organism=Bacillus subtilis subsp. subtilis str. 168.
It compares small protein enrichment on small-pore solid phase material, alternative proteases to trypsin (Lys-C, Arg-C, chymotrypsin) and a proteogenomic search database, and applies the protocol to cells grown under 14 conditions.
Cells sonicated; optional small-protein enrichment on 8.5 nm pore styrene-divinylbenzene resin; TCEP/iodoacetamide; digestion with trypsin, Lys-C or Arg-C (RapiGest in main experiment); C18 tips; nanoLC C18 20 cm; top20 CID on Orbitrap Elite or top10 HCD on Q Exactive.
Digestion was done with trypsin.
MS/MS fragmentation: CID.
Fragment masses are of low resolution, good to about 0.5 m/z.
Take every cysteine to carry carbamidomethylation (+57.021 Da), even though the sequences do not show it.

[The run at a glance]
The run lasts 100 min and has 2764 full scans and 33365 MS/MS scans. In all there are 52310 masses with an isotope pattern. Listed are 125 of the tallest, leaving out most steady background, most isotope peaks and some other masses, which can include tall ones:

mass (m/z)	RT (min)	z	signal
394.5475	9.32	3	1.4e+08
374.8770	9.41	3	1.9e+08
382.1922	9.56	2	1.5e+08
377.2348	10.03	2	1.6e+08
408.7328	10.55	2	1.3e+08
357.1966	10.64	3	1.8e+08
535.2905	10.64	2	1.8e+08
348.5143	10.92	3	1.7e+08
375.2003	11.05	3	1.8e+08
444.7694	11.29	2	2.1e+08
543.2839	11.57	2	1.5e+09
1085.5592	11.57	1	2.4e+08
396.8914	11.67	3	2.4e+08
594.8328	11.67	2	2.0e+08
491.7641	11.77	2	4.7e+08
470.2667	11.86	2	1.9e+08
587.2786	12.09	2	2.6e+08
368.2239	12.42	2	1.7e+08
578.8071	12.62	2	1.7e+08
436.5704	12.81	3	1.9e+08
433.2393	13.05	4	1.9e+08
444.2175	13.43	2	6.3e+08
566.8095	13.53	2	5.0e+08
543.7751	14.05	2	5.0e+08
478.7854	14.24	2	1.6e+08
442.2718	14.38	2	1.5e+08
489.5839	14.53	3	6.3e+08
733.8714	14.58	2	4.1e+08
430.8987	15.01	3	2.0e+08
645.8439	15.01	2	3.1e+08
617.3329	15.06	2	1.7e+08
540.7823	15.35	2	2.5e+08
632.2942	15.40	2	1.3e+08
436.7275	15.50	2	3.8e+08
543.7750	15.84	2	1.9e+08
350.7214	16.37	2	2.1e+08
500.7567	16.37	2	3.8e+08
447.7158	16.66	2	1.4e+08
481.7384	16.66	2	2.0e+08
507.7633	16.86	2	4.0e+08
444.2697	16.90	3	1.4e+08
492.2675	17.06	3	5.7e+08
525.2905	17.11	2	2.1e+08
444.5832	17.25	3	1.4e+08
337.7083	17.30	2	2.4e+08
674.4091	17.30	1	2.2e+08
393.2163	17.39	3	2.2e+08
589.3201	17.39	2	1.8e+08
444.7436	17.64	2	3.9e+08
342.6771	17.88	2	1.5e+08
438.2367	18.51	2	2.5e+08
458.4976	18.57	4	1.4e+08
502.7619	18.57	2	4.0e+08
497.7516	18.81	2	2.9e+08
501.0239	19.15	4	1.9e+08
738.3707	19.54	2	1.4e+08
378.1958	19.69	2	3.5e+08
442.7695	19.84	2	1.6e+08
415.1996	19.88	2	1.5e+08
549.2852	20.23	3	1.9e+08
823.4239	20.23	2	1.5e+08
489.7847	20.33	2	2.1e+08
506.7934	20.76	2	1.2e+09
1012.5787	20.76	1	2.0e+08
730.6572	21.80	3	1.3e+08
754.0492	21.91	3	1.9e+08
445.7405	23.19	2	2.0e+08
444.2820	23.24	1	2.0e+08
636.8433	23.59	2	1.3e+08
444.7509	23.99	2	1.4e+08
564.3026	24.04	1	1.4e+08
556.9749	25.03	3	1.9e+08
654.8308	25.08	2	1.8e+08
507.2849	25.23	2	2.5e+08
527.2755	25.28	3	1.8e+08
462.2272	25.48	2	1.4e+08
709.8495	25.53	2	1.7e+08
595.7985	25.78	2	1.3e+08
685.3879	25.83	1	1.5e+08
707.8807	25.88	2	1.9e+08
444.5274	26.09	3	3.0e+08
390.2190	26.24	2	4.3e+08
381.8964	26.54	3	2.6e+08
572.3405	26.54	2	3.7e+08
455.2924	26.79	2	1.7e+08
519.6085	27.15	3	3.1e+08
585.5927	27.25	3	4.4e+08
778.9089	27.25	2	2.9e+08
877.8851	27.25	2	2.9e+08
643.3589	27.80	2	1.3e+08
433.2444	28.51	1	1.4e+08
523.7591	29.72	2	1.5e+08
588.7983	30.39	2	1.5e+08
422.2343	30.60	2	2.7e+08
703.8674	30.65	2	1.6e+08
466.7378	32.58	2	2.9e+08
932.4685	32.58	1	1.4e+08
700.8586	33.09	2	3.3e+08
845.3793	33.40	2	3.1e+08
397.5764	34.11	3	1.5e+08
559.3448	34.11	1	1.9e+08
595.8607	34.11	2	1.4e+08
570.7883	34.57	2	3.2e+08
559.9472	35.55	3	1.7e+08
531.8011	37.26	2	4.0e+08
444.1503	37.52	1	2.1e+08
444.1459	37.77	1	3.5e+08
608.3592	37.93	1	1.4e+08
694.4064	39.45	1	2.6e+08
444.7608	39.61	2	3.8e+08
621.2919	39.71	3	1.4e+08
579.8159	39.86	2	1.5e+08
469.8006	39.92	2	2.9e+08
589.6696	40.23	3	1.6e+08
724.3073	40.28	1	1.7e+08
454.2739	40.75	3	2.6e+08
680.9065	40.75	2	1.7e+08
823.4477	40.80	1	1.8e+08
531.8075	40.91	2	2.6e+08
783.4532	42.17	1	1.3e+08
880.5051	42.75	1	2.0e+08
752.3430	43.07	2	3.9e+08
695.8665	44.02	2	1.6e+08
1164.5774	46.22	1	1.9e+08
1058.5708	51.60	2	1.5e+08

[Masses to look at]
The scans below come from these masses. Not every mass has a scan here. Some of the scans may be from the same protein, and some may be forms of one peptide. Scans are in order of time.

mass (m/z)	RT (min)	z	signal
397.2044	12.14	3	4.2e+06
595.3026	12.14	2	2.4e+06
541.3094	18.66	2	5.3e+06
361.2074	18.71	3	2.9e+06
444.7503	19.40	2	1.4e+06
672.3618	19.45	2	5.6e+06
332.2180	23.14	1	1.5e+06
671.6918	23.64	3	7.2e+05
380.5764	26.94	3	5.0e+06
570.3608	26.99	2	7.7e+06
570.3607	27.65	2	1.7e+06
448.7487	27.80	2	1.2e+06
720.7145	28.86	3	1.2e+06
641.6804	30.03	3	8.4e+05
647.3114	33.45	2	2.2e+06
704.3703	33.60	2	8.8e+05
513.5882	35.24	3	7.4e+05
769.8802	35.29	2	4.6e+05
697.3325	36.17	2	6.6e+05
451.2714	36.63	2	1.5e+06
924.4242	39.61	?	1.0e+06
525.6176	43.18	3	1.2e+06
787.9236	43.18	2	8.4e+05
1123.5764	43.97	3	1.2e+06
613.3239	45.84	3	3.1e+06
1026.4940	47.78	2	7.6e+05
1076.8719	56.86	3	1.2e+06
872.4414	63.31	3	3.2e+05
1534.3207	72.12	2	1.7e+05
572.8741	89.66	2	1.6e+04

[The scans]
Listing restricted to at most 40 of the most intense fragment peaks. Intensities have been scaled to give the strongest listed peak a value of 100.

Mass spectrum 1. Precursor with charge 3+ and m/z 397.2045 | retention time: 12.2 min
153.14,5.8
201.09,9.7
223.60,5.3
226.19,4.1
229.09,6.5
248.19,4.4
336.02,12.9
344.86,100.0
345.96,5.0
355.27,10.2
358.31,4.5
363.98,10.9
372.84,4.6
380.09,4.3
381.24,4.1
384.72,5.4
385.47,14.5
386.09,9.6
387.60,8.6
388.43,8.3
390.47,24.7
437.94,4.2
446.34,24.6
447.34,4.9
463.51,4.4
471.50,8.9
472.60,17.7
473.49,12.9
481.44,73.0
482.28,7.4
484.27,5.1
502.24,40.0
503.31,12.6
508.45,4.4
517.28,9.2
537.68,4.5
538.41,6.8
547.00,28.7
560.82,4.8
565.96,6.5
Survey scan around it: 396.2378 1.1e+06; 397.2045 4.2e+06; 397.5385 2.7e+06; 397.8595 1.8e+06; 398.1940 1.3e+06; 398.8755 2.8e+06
Peak assignments: 201.09 a2+, 229.09 b2+, 344.86 y6++, 372.84 b7++, 437.94 y8++, 446.34 y4+, 447.34 y4+ isotope, 481.44 y9++, 484.27 b5-H2O+, 502.24 b5+, 503.31 b5+ isotope, 508.45 b10++, 547.00 y10++
Top hit: PMSADNKTLGR [high, 99%]
From: Chaperone protein DnaK (dnaK, P17820)

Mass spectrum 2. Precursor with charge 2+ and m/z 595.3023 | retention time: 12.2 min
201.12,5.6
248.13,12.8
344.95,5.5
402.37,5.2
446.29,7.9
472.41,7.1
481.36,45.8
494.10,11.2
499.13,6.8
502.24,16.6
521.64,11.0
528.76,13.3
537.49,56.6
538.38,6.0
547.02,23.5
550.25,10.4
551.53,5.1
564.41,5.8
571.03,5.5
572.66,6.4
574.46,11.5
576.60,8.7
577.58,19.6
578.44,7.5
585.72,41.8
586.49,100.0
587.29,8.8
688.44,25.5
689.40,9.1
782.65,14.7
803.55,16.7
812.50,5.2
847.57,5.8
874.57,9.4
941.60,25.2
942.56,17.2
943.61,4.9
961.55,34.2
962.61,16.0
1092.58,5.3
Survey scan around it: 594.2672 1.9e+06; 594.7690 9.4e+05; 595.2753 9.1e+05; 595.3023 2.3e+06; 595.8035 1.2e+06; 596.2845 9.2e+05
The same neutral mass as scan 1, in a different charge state and at about the same time. Recurring here: scan 1's b5+, y4+, y6++, y9++ and y10++.
Peak assignments: 201.12 a2+, 344.95 y6++, 402.37 y7++, 446.29 y4+, 472.41 y9-H2O++, 481.36 y9++, 502.24 b5+, 547.02 y10++, 574.46 y5+, 586.49 precursor-H2O++, 688.44 y6+, 689.40 y6+ isotope, 803.55 y7+, 874.57 y8+, 961.55 y9+, 962.61 y9+ isotope, 1092.58 y10+
Top hit: PMSADNKTLGR [high, 99%]
From: Chaperone protein DnaK (dnaK, P17820)

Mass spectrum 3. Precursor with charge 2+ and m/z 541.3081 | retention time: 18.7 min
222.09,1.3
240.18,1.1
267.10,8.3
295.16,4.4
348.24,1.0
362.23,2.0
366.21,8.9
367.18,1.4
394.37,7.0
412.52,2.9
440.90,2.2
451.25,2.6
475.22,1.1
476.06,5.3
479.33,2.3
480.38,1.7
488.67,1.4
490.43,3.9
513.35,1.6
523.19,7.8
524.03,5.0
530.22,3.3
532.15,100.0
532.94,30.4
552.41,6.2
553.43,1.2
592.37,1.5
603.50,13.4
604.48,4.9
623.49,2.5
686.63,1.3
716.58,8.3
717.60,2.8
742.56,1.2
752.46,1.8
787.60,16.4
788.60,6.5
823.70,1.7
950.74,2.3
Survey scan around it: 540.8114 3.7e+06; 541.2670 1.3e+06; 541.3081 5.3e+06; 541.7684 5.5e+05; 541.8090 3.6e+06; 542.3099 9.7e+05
Peak assignments: 267.10 a2+, 295.16 b2+, 348.24 b3-H2O+, 366.21 b3+, 367.18 b3+ isotope, 394.37 y8++, 451.25 a4+, 476.06 y9++, 479.33 b4+, 490.43 y5+, 532.15 precursor-H2O++, 592.37 b5+, 603.50 y6+, 604.48 y6+ isotope, 716.58 y7+, 717.60 y7+ isotope, 787.60 y8+, 788.60 y8+ isotope, 950.74 y9+
Top hit: MYAIIKTGGK [high, 99%]
From: Large ribosomal subunit protein bL21 (rplU, P26908)

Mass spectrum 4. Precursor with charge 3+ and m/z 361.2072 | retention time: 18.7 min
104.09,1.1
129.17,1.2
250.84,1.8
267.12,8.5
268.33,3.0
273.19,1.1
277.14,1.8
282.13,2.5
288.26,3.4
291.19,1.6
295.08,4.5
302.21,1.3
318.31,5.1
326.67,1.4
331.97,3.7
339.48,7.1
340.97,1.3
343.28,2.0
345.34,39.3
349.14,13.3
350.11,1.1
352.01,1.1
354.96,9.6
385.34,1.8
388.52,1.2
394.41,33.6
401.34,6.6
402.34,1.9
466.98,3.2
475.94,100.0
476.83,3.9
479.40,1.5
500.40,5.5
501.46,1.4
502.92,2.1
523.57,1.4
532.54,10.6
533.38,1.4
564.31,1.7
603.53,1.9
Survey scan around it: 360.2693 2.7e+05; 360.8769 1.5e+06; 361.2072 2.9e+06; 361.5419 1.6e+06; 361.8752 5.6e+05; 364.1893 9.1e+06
Same neutral mass as scan 3, in a different charge state and at about the same time. Recurring here: scan 3's b2+, y8++ and y9++.
Peak assignments: 267.12 a2+, 295.08 b2+, 349.14 b3-NH3+, 350.11 b3-NH3+ isotope, 394.41 y8++, 466.98 y9-H2O++, 475.94 y9++
Top hit: MYAIIKTGGK [medium, 80%]; else anything else [very low, 20%]
From: Large ribosomal subunit protein bL21 (rplU, P26908), if the peptide is right

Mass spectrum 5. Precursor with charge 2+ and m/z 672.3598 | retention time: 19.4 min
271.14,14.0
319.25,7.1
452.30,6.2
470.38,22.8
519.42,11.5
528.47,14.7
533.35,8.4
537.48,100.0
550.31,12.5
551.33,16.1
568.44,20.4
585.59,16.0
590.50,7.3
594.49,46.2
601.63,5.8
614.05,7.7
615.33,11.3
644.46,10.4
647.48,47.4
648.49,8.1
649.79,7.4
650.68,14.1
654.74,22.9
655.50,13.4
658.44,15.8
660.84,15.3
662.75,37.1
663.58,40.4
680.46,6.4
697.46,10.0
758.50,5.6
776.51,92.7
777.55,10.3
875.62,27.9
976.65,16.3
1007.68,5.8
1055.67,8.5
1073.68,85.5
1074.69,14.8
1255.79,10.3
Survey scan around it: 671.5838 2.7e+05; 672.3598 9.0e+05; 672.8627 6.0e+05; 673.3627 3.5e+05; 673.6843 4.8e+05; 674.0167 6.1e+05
Peak assignments: 271.14 b3+, 319.25 y3+, 452.30 b5-NH3+, 519.42 y5+, 528.47 y11-H2O++, 537.48 y11++, 550.31 b6-H2O+, 551.33 b6-NH3+, 568.44 b6+, 585.59 y12-H2O++, 590.50 y6+, 594.49 y12++, 614.05 y13-H2O++, 647.48 y7+, 648.49 y7+ isotope, 663.58 precursor-H2O++, 680.46 b7-NH3+, 697.46 b7+, 758.50 y8-H2O+, 776.51 y8+, 777.55 y8+ isotope, 875.62 y9+, 976.65 y10+, 1007.68 b11-H2O+, 1055.67 y11-H2O+, 1073.68 y11+, 1074.69 y11+ isotope
Top hit: VGNPTVEGATVTAK [high, 99%]
From: Large ribosomal subunit protein bL21 (rplU, P26908)

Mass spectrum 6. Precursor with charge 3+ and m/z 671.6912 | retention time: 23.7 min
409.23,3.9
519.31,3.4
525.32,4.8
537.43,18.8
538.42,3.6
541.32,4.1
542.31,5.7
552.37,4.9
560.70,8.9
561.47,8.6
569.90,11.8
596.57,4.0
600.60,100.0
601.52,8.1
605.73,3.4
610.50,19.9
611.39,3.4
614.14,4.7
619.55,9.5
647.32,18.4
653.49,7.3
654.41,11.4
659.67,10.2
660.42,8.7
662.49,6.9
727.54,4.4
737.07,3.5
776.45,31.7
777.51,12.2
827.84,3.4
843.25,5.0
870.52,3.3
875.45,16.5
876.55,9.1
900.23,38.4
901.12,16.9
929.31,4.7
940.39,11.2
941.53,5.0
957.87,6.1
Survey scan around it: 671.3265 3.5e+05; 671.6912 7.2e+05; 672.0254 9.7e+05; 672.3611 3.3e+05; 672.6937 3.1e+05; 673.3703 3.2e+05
Against scan 5, this peptide measures about 669.35 Da heavier. The peaks in common include scan 5's y7+, y8+, y9+ and y11++. Shifted by that mass: scan 5's b3+ to 940.39 (b10+ here).
Peak assignments: 537.43 y11++, 542.31 b6+, 560.70 b12-H2O++, 569.90 b12++, 600.60 y18+++, 610.50 b13-H2O++, 619.55 b13++, 647.32 y7+, 776.45 y8+, 777.51 y8+ isotope, 875.45 y9+, 876.55 y9+ isotope, 900.23 y18++, 940.39 b10+, 941.53 b10+ isotope
Top hit: VGGDNVKVGNPTVEGATVTAK [high, 99%]
From: Large ribosomal subunit protein bL21 (rplU, P26908)

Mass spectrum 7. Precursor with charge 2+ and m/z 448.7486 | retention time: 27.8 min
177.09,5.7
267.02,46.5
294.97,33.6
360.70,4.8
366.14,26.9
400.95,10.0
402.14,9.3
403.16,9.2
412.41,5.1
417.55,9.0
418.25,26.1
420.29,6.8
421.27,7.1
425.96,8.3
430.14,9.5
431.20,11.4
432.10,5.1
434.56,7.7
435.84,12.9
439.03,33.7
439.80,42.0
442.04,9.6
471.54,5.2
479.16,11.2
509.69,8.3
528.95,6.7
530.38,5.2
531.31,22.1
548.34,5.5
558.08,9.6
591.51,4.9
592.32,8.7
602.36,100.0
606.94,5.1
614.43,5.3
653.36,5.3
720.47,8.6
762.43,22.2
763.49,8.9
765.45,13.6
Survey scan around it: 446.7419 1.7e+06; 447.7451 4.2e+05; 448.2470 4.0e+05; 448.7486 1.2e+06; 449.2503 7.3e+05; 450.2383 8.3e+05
Relative to scan 3, the neutral mass is about 185.12 Da lighter. The peaks in common include scan 3's b2+, b3+, b4+ and b5+. Shifted by that mass: that scan's y6+ to 418.25 (y4+ here), y7+ to 531.31 (y5+ here), y8+ to 602.36 (y6+ here), y9+ to 765.45 (y7+ here).
Peak assignments: 177.09 y2+, 267.02 a2+, 294.97 b2+, 360.70 b6++, 366.14 b3+, 418.25 y4+, 439.80 precursor-H2O++, 479.16 b4+, 531.31 y5+, 592.32 b5+, 602.36 y6+, 720.47 b6+, 765.45 y7+
Top hit: MYAIIKTG [high, 99%]
From: Large ribosomal subunit protein bL21 (rplU, P26908)

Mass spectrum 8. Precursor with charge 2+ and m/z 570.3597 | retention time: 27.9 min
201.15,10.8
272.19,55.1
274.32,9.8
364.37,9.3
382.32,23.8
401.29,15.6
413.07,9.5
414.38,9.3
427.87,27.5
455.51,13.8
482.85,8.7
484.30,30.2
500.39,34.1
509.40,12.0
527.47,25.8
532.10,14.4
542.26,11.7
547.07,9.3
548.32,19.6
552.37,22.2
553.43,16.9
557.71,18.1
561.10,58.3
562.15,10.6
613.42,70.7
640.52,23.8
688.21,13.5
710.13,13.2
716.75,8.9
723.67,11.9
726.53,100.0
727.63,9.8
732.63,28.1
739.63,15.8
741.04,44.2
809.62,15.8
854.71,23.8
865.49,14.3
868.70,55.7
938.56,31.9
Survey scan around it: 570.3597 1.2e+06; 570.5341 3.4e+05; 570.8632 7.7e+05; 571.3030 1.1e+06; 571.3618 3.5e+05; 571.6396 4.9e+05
Peak assignments: 272.19 y2+, 401.29 y3+, 414.38 b4+, 427.87 y7++, 484.30 y8++, 500.39 y4+, 509.40 b5-H2O+, 527.47 b5+, 561.10 precursor-H2O++, 613.42 y5+, 640.52 b6+, 726.53 y6+, 727.63 y6+ isotope, 739.63 b7+, 854.71 y7+, 868.70 b8+
Top hit: TAIKLIVEPR [high, 99%]
From: Stage V sporulation protein S (spoVS, P45693)

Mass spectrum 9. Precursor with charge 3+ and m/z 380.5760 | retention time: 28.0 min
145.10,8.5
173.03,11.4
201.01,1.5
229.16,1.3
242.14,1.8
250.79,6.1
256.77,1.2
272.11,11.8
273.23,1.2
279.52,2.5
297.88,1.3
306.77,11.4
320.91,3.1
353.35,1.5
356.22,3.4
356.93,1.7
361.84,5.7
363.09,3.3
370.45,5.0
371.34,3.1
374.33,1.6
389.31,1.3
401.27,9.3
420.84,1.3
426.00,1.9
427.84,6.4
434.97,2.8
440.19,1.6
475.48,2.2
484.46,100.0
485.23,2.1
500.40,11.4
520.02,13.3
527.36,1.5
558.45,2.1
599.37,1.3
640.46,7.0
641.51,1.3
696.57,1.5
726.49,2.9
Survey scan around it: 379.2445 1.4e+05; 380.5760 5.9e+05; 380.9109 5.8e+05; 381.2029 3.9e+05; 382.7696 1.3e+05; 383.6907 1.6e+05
Same neutral mass as scan 8, in a different charge state and at about the same time. Recurring here: that scan's b6+, y2+, y3+, y4+, y6+, y7++ and y8++.
Peak assignments: 145.10 a2+, 173.03 b2+, 250.79 y4++, 272.11 y2+, 320.91 b6++, 370.45 b7++, 401.27 y3+, 427.84 y7++, 434.97 b8++, 484.46 y8++, 500.40 y4+, 520.02 y9++, 640.46 b6+, 641.51 b6+ isotope, 726.49 y6+
Top hit: TAIKLIVEPR [high, 99%]
From: Stage V sporulation protein S (spoVS, P45693)

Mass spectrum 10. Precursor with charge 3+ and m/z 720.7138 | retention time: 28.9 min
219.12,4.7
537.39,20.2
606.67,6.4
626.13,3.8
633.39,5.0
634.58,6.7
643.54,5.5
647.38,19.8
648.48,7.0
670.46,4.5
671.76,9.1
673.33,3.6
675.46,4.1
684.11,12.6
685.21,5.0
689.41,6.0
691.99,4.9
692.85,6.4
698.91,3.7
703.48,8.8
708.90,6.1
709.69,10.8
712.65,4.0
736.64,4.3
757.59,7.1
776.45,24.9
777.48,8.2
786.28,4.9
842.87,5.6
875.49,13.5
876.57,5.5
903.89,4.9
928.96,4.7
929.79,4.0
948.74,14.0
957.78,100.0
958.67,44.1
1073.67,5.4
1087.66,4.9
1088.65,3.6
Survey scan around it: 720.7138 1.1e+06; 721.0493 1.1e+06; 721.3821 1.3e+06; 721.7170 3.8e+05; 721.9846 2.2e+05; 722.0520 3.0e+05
Compared with scan 6, the neutral mass is about 147.07 Da heavier. The peaks in common include that scan's y7+, y8+, y9+ and y11++. Shifted by that mass, divided by the ion's charge: scan 6's b6+ to 689.41 (b7+ here), b10+ to 1087.66 (b11+ here), b12++ to 643.54 (b13++ here), b13++ to 692.85 (b14++ here).
Peak assignments: 219.12 a2+, 537.39 y11++, 643.54 b13++, 647.38 y7+, 648.48 y7+ isotope, 671.76 y21+++, 684.11 b14-H2O++, 689.41 b7+, 692.85 b14++, 736.64 y15++, 757.59 b15++, 776.45 y8+, 777.48 y8+ isotope, 875.49 y9+, 876.57 y9+ isotope, 928.96 y19++, 948.74 y20-H2O++, 957.78 y20++, 1073.67 y11+, 1087.66 b11+, 1088.65 b11+ isotope
Top hit: FVGGDNVKVGNPTVEGATVTAK [fairly high, 90%]
From: Large ribosomal subunit protein bL21 (rplU, P26908)

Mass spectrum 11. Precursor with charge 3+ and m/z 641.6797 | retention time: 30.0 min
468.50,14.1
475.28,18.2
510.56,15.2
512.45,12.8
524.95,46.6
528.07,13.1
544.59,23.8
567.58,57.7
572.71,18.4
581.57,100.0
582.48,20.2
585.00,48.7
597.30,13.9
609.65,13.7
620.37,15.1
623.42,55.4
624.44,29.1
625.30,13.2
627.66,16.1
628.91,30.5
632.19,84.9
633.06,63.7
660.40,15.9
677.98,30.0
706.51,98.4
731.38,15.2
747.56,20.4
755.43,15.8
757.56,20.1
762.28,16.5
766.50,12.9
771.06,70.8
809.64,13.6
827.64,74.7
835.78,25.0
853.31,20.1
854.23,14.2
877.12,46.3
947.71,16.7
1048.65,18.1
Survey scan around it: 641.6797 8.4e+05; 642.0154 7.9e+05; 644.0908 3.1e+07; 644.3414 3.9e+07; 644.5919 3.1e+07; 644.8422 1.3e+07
Peak assignments: 475.28 y4+, 512.45 b5+, 585.00 y11++, 597.30 b12++, 623.42 b13-H2O++, 632.19 b13++, 660.40 y6+, 677.98 y13++, 706.51 y14++, 731.38 y7+, 755.43 b8+, 771.06 y15++, 827.64 y16++, 877.12 y17++
Top hit: VAVLEGGEPKVIANAEGNR [high, 99%]
From: Chaperone protein DnaK (dnaK, P17820)

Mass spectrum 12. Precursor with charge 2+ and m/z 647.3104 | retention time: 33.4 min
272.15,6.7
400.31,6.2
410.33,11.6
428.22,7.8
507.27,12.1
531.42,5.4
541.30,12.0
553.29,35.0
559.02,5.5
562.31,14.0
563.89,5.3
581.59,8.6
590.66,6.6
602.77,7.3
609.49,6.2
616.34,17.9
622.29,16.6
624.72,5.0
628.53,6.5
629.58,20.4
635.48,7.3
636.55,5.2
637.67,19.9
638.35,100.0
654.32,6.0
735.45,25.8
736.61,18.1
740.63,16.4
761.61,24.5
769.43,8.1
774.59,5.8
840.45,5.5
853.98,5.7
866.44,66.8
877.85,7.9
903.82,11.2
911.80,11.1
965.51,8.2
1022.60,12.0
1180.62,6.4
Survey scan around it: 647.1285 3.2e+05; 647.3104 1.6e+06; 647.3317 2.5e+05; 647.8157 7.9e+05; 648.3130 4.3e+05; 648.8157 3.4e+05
Peak assignments: 272.15 b3+, 400.31 a5+, 410.33 b5-H2O+, 428.22 b5+, 507.27 y4+, 531.42 a6+, 541.30 b6-H2O+, 553.29 y10-H2O++, 562.31 y10++, 622.29 y5+, 638.35 precursor-H2O++, 654.32 b7-H2O+, 735.45 y6+, 769.43 b8-H2O+, 866.44 y7+, 965.51 y8+, 1022.60 y9+, 1180.62 y11+
Top hit: IGTGVMLDNMDK [high, 99%]
From: Cell shape-determining protein Mbl (mbl, P39751)

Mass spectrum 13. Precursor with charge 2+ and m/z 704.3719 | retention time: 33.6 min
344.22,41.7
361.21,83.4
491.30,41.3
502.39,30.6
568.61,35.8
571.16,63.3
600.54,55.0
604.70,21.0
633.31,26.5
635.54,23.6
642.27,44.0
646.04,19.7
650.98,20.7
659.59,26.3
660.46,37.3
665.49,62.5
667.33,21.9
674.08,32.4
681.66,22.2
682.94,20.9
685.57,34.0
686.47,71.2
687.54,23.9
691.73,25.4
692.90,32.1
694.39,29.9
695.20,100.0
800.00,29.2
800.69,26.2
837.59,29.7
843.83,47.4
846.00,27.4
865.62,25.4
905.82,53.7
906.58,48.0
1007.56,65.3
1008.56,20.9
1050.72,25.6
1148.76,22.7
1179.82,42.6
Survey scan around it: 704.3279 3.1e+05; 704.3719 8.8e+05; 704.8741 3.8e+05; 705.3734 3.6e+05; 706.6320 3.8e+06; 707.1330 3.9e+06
Peak assignments: 502.39 y4+, 646.04 y11-H2O++, 665.49 y5+, 695.20 precursor-H2O++, 865.62 y7+, 1050.72 y9+, 1148.76 b10+, 1179.82 y10+
Top hit: VEEGQTVYIEKL [high, 98%]
From: Large ribosomal subunit protein bL21 (rplU, P26908)

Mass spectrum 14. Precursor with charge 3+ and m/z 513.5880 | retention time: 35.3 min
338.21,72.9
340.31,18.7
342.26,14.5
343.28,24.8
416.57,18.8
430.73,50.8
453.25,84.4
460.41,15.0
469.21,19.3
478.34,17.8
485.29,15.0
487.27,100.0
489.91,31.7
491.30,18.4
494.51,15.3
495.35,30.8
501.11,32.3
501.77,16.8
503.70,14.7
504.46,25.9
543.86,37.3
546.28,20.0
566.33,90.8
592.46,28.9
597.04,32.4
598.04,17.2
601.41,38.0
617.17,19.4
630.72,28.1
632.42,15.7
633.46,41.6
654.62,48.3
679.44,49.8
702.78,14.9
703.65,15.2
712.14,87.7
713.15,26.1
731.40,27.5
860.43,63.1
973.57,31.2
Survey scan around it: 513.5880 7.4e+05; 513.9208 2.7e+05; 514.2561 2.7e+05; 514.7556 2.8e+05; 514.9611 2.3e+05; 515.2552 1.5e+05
Peak assignments: 338.21 y2+, 340.31 y5++, 430.73 b7++, 453.25 y3+, 460.41 y11+++, 478.34 b8-H2O++, 487.27 b8++, 543.86 b9++, 566.33 y4+, 592.46 b10-H2O++, 601.41 b10++, 632.42 b5+, 633.46 y10++, 679.44 y5+, 731.40 b6+, 860.43 b7+, 973.57 b8+
Top hit: CIDKDVELLDYR [high, 99%]
From: 2-isopropylmalate synthase (leuA, P94565)

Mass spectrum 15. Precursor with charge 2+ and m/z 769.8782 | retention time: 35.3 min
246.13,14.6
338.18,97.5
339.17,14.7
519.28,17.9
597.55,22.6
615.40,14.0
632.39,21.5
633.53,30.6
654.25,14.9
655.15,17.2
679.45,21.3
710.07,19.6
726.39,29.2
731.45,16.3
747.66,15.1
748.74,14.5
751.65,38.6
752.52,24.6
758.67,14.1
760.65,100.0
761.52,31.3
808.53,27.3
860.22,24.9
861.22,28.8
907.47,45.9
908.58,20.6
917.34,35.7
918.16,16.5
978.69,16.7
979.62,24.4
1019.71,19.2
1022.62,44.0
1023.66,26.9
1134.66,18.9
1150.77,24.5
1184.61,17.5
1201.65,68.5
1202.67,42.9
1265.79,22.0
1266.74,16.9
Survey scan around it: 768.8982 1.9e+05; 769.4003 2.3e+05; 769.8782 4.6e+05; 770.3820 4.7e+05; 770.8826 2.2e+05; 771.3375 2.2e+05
Same neutral mass as scan 14, in a different charge state and at about the same time. Shared peaks include that scan's b5+, b6+, b7+, y2+, y5+ and y10++.
Peak assignments: 246.13 a2+, 338.18 y2+, 615.40 b5-NH3+, 632.39 b5+, 633.53 y10++, 679.45 y5+, 731.45 b6+, 760.65 precursor-H2O++, 808.53 y6+, 860.22 b7+, 907.47 y7+, 908.58 y7+ isotope, 1022.62 y8+, 1023.66 y8+ isotope, 1150.77 y9+, 1184.61 b10-NH3+, 1201.65 b10+, 1202.67 b10+ isotope, 1265.79 y10+, 1266.74 y10+ isotope
Top hit: CIDKDVELLDYR [high, 99%]
From: 2-isopropylmalate synthase (leuA, P94565)

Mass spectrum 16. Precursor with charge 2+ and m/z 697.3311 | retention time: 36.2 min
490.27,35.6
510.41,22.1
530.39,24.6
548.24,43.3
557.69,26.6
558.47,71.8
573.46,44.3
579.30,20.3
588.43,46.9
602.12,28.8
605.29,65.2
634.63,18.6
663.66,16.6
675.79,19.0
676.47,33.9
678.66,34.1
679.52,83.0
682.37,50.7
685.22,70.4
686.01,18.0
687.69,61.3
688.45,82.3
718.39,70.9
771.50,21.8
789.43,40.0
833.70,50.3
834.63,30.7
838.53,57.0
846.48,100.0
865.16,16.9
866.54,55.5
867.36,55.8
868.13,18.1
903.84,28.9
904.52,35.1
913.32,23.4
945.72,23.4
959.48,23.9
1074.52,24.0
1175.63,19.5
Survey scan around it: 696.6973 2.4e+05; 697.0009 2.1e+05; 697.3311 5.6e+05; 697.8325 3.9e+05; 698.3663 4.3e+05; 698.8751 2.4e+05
Peak assignments: 490.27 y4+, 530.39 b5-H2O+, 548.24 b5+, 579.30 y10-H2O++, 588.43 y10++, 605.29 y5+, 676.47 b6+, 688.45 precursor-H2O++, 718.39 y6+, 771.50 b7-H2O+, 789.43 b7+, 846.48 y7+, 904.52 b8+, 959.48 y8+, 1074.52 y9+, 1175.63 y10+
Top hit: AFTDIQIDGEER [high, 99%]
From: Stage V sporulation protein S (spoVS, P45693)

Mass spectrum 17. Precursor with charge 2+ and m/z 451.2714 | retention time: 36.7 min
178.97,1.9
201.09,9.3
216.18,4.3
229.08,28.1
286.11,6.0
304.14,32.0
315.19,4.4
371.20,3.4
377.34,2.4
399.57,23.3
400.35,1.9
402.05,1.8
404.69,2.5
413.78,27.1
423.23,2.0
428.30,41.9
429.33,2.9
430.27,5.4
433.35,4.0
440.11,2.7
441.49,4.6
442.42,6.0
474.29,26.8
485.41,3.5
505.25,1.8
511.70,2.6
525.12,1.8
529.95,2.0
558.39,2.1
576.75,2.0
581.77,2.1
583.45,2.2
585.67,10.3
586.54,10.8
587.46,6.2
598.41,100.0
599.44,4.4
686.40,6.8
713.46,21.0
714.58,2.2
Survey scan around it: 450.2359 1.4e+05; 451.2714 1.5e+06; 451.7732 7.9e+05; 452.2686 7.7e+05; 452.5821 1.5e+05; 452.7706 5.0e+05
Peak assignments: 216.18 b2+, 286.11 y3-H2O+, 304.14 y3+, 315.19 b3+, 413.78 b8++, 428.30 b4+, 429.33 b4+ isotope, 442.42 precursor-H2O++, 474.29 y5+, 485.41 b5+, 598.41 b6+, 599.44 b6+ isotope, 686.40 y7+, 713.46 b7+, 714.58 b7+ isotope
Top hit: SKVIGIDLG [high, 99%]
From: Chaperone protein DnaK (dnaK, P17820)

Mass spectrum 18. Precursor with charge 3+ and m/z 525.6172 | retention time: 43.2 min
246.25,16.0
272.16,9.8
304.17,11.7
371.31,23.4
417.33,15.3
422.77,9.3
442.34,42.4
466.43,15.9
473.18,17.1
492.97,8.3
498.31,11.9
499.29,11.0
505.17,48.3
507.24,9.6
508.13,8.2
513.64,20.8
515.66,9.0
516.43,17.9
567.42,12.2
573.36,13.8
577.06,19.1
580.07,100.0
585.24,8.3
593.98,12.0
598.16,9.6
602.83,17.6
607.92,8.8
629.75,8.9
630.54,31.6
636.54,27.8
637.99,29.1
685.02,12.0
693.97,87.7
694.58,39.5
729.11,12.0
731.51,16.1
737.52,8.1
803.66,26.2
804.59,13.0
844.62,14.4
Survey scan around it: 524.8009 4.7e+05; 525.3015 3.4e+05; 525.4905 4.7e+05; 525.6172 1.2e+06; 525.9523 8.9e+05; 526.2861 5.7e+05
Peak assignments: 272.16 y2+, 304.17 b3+, 371.31 y3+, 417.33 b4+, 422.77 y8++ or b8++, 442.34 y4+, 492.97 b10-H2O++, 516.43 b5+, 567.42 b11++, 573.36 y5+, 580.07 y11++, 593.98 b12-H2O++, 602.83 b12++, 630.54 y6+, 636.54 y12++, 693.97 y13++, 731.51 y7+ or b7+, 737.52 y14++, 844.62 y8+ or b8+
Top hit: TSDLVSKLTGMAVPR [high, 99%]
From: 2-isopropylmalate synthase (leuA, P94565)

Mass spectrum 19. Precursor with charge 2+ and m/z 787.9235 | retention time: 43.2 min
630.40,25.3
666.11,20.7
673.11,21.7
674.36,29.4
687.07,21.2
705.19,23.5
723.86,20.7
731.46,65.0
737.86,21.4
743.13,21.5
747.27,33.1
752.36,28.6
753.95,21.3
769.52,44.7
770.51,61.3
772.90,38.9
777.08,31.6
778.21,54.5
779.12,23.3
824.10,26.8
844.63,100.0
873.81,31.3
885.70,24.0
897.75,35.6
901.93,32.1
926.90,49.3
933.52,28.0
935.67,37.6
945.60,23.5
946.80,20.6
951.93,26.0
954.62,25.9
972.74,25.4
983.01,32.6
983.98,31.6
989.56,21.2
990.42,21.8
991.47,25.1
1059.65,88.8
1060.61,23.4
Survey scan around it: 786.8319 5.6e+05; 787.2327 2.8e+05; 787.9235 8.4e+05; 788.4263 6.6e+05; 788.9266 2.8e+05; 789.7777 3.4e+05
Peak assignments: 630.40 y6+, 731.46 y7+, 844.63 y8+ or b8+, 945.60 b9+, 954.62 y9-H2O+, 972.74 y9+, 1059.65 y10+, 1060.61 y10+ isotope
Top hit: TSDLVSKLTGMAVPR [fairly high, 90%]
From: 2-isopropylmalate synthase (leuA, P94565)

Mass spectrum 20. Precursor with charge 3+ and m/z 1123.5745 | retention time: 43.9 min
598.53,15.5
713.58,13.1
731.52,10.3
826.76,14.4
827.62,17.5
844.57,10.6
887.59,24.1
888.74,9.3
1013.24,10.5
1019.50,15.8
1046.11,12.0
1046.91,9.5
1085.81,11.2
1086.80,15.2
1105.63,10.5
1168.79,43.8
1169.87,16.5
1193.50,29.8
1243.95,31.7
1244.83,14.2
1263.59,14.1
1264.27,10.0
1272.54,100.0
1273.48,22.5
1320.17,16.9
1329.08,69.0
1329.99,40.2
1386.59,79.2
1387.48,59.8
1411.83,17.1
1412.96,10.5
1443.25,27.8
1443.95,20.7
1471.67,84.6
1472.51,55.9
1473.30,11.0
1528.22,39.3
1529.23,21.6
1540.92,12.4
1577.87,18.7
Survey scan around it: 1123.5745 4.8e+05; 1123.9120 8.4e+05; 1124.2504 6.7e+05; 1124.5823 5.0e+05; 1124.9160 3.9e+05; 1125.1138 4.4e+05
Peak assignments: 598.53 b6+, 713.58 b7+, 731.52 y7+, 826.76 b8+, 827.62 y16++, 844.57 y8+, 1085.81 b11+ or y21++, 1168.79 y11+, 1169.87 y11+ isotope, 1193.50 y23++, 1243.95 y24++, 1263.59 b25++ or y25-H2O++, 1272.54 y25++, 1329.08 y26++, 1386.59 y27++, 1411.83 y14+, 1412.96 y14+ isotope, 1471.67 y29++, 1528.22 y30++, 1540.92 y15+
Top hit: SKVIGIDLGTTNSCVAVLEGGEPKVIANAEGNR [fairly high, 90%]
From: Chaperone protein DnaK (dnaK, P17820)

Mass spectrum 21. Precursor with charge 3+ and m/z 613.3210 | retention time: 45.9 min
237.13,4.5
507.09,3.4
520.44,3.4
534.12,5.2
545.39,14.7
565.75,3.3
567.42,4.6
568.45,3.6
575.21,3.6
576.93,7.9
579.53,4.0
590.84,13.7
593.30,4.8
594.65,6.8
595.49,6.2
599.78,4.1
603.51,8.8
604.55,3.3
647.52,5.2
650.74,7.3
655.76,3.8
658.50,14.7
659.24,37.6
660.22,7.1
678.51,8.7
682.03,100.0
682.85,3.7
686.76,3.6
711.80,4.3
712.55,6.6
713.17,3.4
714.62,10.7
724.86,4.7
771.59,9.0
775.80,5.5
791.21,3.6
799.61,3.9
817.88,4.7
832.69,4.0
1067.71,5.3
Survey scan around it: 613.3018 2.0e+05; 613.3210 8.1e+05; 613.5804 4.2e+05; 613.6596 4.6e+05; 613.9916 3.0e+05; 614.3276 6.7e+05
Peak assignments: 545.39 y4+, 590.84 b10++, 647.52 b11++, 658.50 y5+, 771.59 y6+, 832.69 b14++, 1067.71 b9+
Top hit: YGFERDSVILLEQIR [high, 99%]
From: Endoribonuclease EndoA (ndoA, P96622)

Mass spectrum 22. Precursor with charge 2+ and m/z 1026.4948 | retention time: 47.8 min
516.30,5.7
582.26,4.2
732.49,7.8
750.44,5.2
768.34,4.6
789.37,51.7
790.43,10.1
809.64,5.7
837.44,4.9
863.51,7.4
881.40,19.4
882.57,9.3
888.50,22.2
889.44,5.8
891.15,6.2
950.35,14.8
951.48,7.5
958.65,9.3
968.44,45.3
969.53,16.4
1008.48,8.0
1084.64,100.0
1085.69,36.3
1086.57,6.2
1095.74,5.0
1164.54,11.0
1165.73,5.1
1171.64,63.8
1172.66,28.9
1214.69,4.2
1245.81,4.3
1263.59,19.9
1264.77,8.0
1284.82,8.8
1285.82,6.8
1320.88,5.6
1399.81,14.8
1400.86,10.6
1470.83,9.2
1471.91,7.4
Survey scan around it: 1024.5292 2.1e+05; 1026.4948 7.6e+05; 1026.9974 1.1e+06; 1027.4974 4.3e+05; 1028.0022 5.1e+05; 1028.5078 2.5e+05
Peak assignments: 516.30 y5+, 582.26 b5+, 732.49 y7+, 750.44 b7-H2O+, 768.34 b7+, 789.37 y8+, 790.43 y8+ isotope, 809.64 y16++, 863.51 b8-H2O+, 881.40 b8+, 882.57 b8+ isotope, 888.50 y9+, 889.44 y9+ isotope, 891.15 y17++, 950.35 b9-H2O+, 968.44 b9+, 1084.64 y11+, 1085.69 y11+ isotope, 1164.54 b11+, 1165.73 b11+ isotope, 1171.64 y12+, 1172.66 y12+ isotope, 1263.59 b12+, 1264.77 b12+ isotope, 1284.82 y13+, 1285.82 y13+ isotope, 1320.88 b13+, 1399.81 y14+, 1400.86 y14+ isotope, 1470.83 y15+, 1471.91 y15+ isotope
Top hit: GDVYFADLSPVVGSEQGGVR [high, 99%]
From: Endoribonuclease EndoA (ndoA, P96622)

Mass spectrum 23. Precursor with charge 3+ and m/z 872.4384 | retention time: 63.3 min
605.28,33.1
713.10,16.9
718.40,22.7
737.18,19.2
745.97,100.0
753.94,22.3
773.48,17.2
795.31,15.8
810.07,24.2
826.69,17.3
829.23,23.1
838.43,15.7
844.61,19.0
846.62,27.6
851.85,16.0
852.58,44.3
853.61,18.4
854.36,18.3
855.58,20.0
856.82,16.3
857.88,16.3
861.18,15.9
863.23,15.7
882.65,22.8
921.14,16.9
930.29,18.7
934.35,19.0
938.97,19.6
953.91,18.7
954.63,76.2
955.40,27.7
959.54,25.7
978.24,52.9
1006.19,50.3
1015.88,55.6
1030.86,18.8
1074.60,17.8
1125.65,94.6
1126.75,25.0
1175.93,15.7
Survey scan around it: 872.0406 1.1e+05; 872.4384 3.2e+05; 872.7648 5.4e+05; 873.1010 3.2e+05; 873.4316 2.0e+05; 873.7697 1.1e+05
Against scan 16, the neutral mass is about 1221.65 Da heavier. Recurring here: that scan's y5+, y6+, y8+ and y9+.
Peak assignments: 605.28 y5+, 718.40 y6+, 745.97 y13++, 829.23 b16++, 852.58 b9+, 853.61 b9+ isotope, 882.65 y15++, 938.97 y16++, 959.54 y8+, 1006.19 b19++, 1074.60 y9+, 1125.65 b11+, 1126.75 b11+ isotope
Top hit: VAPSGVDLICIPAFTDIQIDGEER [fairly high, 90%]
From: Stage V sporulation protein S (spoVS, P45693)

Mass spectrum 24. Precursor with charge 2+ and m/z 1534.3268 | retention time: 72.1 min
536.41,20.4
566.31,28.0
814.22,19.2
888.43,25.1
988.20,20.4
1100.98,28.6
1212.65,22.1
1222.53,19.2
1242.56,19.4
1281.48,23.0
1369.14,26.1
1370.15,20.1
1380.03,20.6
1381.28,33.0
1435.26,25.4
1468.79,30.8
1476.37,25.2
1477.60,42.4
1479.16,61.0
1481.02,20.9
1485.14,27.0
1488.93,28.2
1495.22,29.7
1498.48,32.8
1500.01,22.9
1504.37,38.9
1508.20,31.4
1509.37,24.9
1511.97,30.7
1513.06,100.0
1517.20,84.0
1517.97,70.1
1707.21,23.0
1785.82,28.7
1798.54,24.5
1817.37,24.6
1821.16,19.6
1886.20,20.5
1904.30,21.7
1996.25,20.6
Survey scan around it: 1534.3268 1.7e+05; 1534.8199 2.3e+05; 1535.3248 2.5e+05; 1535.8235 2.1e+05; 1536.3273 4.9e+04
Peak assignments: nothing assigned
Top hit: none found

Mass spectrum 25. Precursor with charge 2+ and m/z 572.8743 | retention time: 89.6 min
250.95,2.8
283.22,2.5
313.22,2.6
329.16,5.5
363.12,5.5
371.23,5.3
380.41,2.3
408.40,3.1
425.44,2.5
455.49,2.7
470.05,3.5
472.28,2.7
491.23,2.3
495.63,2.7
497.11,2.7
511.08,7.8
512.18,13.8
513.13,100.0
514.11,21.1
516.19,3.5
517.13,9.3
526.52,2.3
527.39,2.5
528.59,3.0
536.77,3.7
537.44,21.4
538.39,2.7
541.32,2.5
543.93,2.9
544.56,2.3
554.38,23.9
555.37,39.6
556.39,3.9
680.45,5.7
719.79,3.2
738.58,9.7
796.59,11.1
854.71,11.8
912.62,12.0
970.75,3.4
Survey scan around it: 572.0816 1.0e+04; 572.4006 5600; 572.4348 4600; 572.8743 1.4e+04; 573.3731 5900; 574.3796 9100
Peak assignments: nothing assigned
Top hit: no reliable match

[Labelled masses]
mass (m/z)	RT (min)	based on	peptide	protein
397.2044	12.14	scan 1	PMSADNKTLGR	dnaK
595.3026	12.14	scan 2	PMSADNKTLGR	dnaK
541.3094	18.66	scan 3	MYAIIKTGGK	rplU
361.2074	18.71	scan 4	MYAIIKTGGK (uncertain)	rplU, if the peptide is right
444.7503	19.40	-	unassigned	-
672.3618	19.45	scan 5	VGNPTVEGATVTAK	rplU
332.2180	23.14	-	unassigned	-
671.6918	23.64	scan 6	VGGDNVKVGNPTVEGATVTAK	rplU
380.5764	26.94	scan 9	TAIKLIVEPR	spoVS
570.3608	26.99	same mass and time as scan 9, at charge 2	TAIKLIVEPR	spoVS
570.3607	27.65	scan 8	TAIKLIVEPR	spoVS
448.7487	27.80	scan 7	MYAIIKTG	rplU
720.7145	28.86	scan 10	FVGGDNVKVGNPTVEGATVTAK	rplU
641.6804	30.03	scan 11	VAVLEGGEPKVIANAEGNR	dnaK
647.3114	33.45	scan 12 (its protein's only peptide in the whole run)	IGTGVMLDNMDK	mbl (rests on one peptide)
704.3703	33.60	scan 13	VEEGQTVYIEKL	rplU
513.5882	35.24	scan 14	CIDKDVELLDYR	leuA
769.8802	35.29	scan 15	CIDKDVELLDYR	leuA
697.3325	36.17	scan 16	AFTDIQIDGEER	spoVS
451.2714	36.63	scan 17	SKVIGIDLG	dnaK
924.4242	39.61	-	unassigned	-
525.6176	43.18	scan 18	TSDLVSKLTGMAVPR	leuA
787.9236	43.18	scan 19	TSDLVSKLTGMAVPR	leuA
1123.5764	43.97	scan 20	SKVIGIDLGTTNSCVAVLEGGEPKVIANAEGNR	dnaK
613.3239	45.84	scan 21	YGFERDSVILLEQIR	ndoA
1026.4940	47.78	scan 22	GDVYFADLSPVVGSEQGGVR	ndoA
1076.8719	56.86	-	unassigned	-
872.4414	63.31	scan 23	VAPSGVDLICIPAFTDIQIDGEER	spoVS
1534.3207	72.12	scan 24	unassigned	-
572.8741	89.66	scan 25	unassigned	-

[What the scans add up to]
- Scans 1, 2, 11, 17 and 20: 4 peptides of Chaperone protein DnaK (dnaK, P17820). These scans cover residues 2-34 and 416-426 of its 611 residues.
- Scans 3, 5, 6, 7, 10 and 13: 6 peptides of Large ribosomal subunit protein bL21 (rplU, P26908). These scans cover residues 1-10, 14-25 and 40-61 of its 102 residues. Scan 4 may belong here too.
- Scans 8, 9, 16 and 23: 3 peptides of Stage V sporulation protein S (spoVS, P45693). These scans cover residues 53-86 of its 86 residues.
- Scans 14, 15, 18 and 19: 2 peptides of 2-isopropylmalate synthase (leuA, P94565). These scans cover residues 268-282 and 440-451 of its 518 residues.
- Scans 21 and 22: 2 peptides of Endoribonuclease EndoA (ndoA, P96622). These scans cover residues 6-25 and 67-81 of its 116 residues.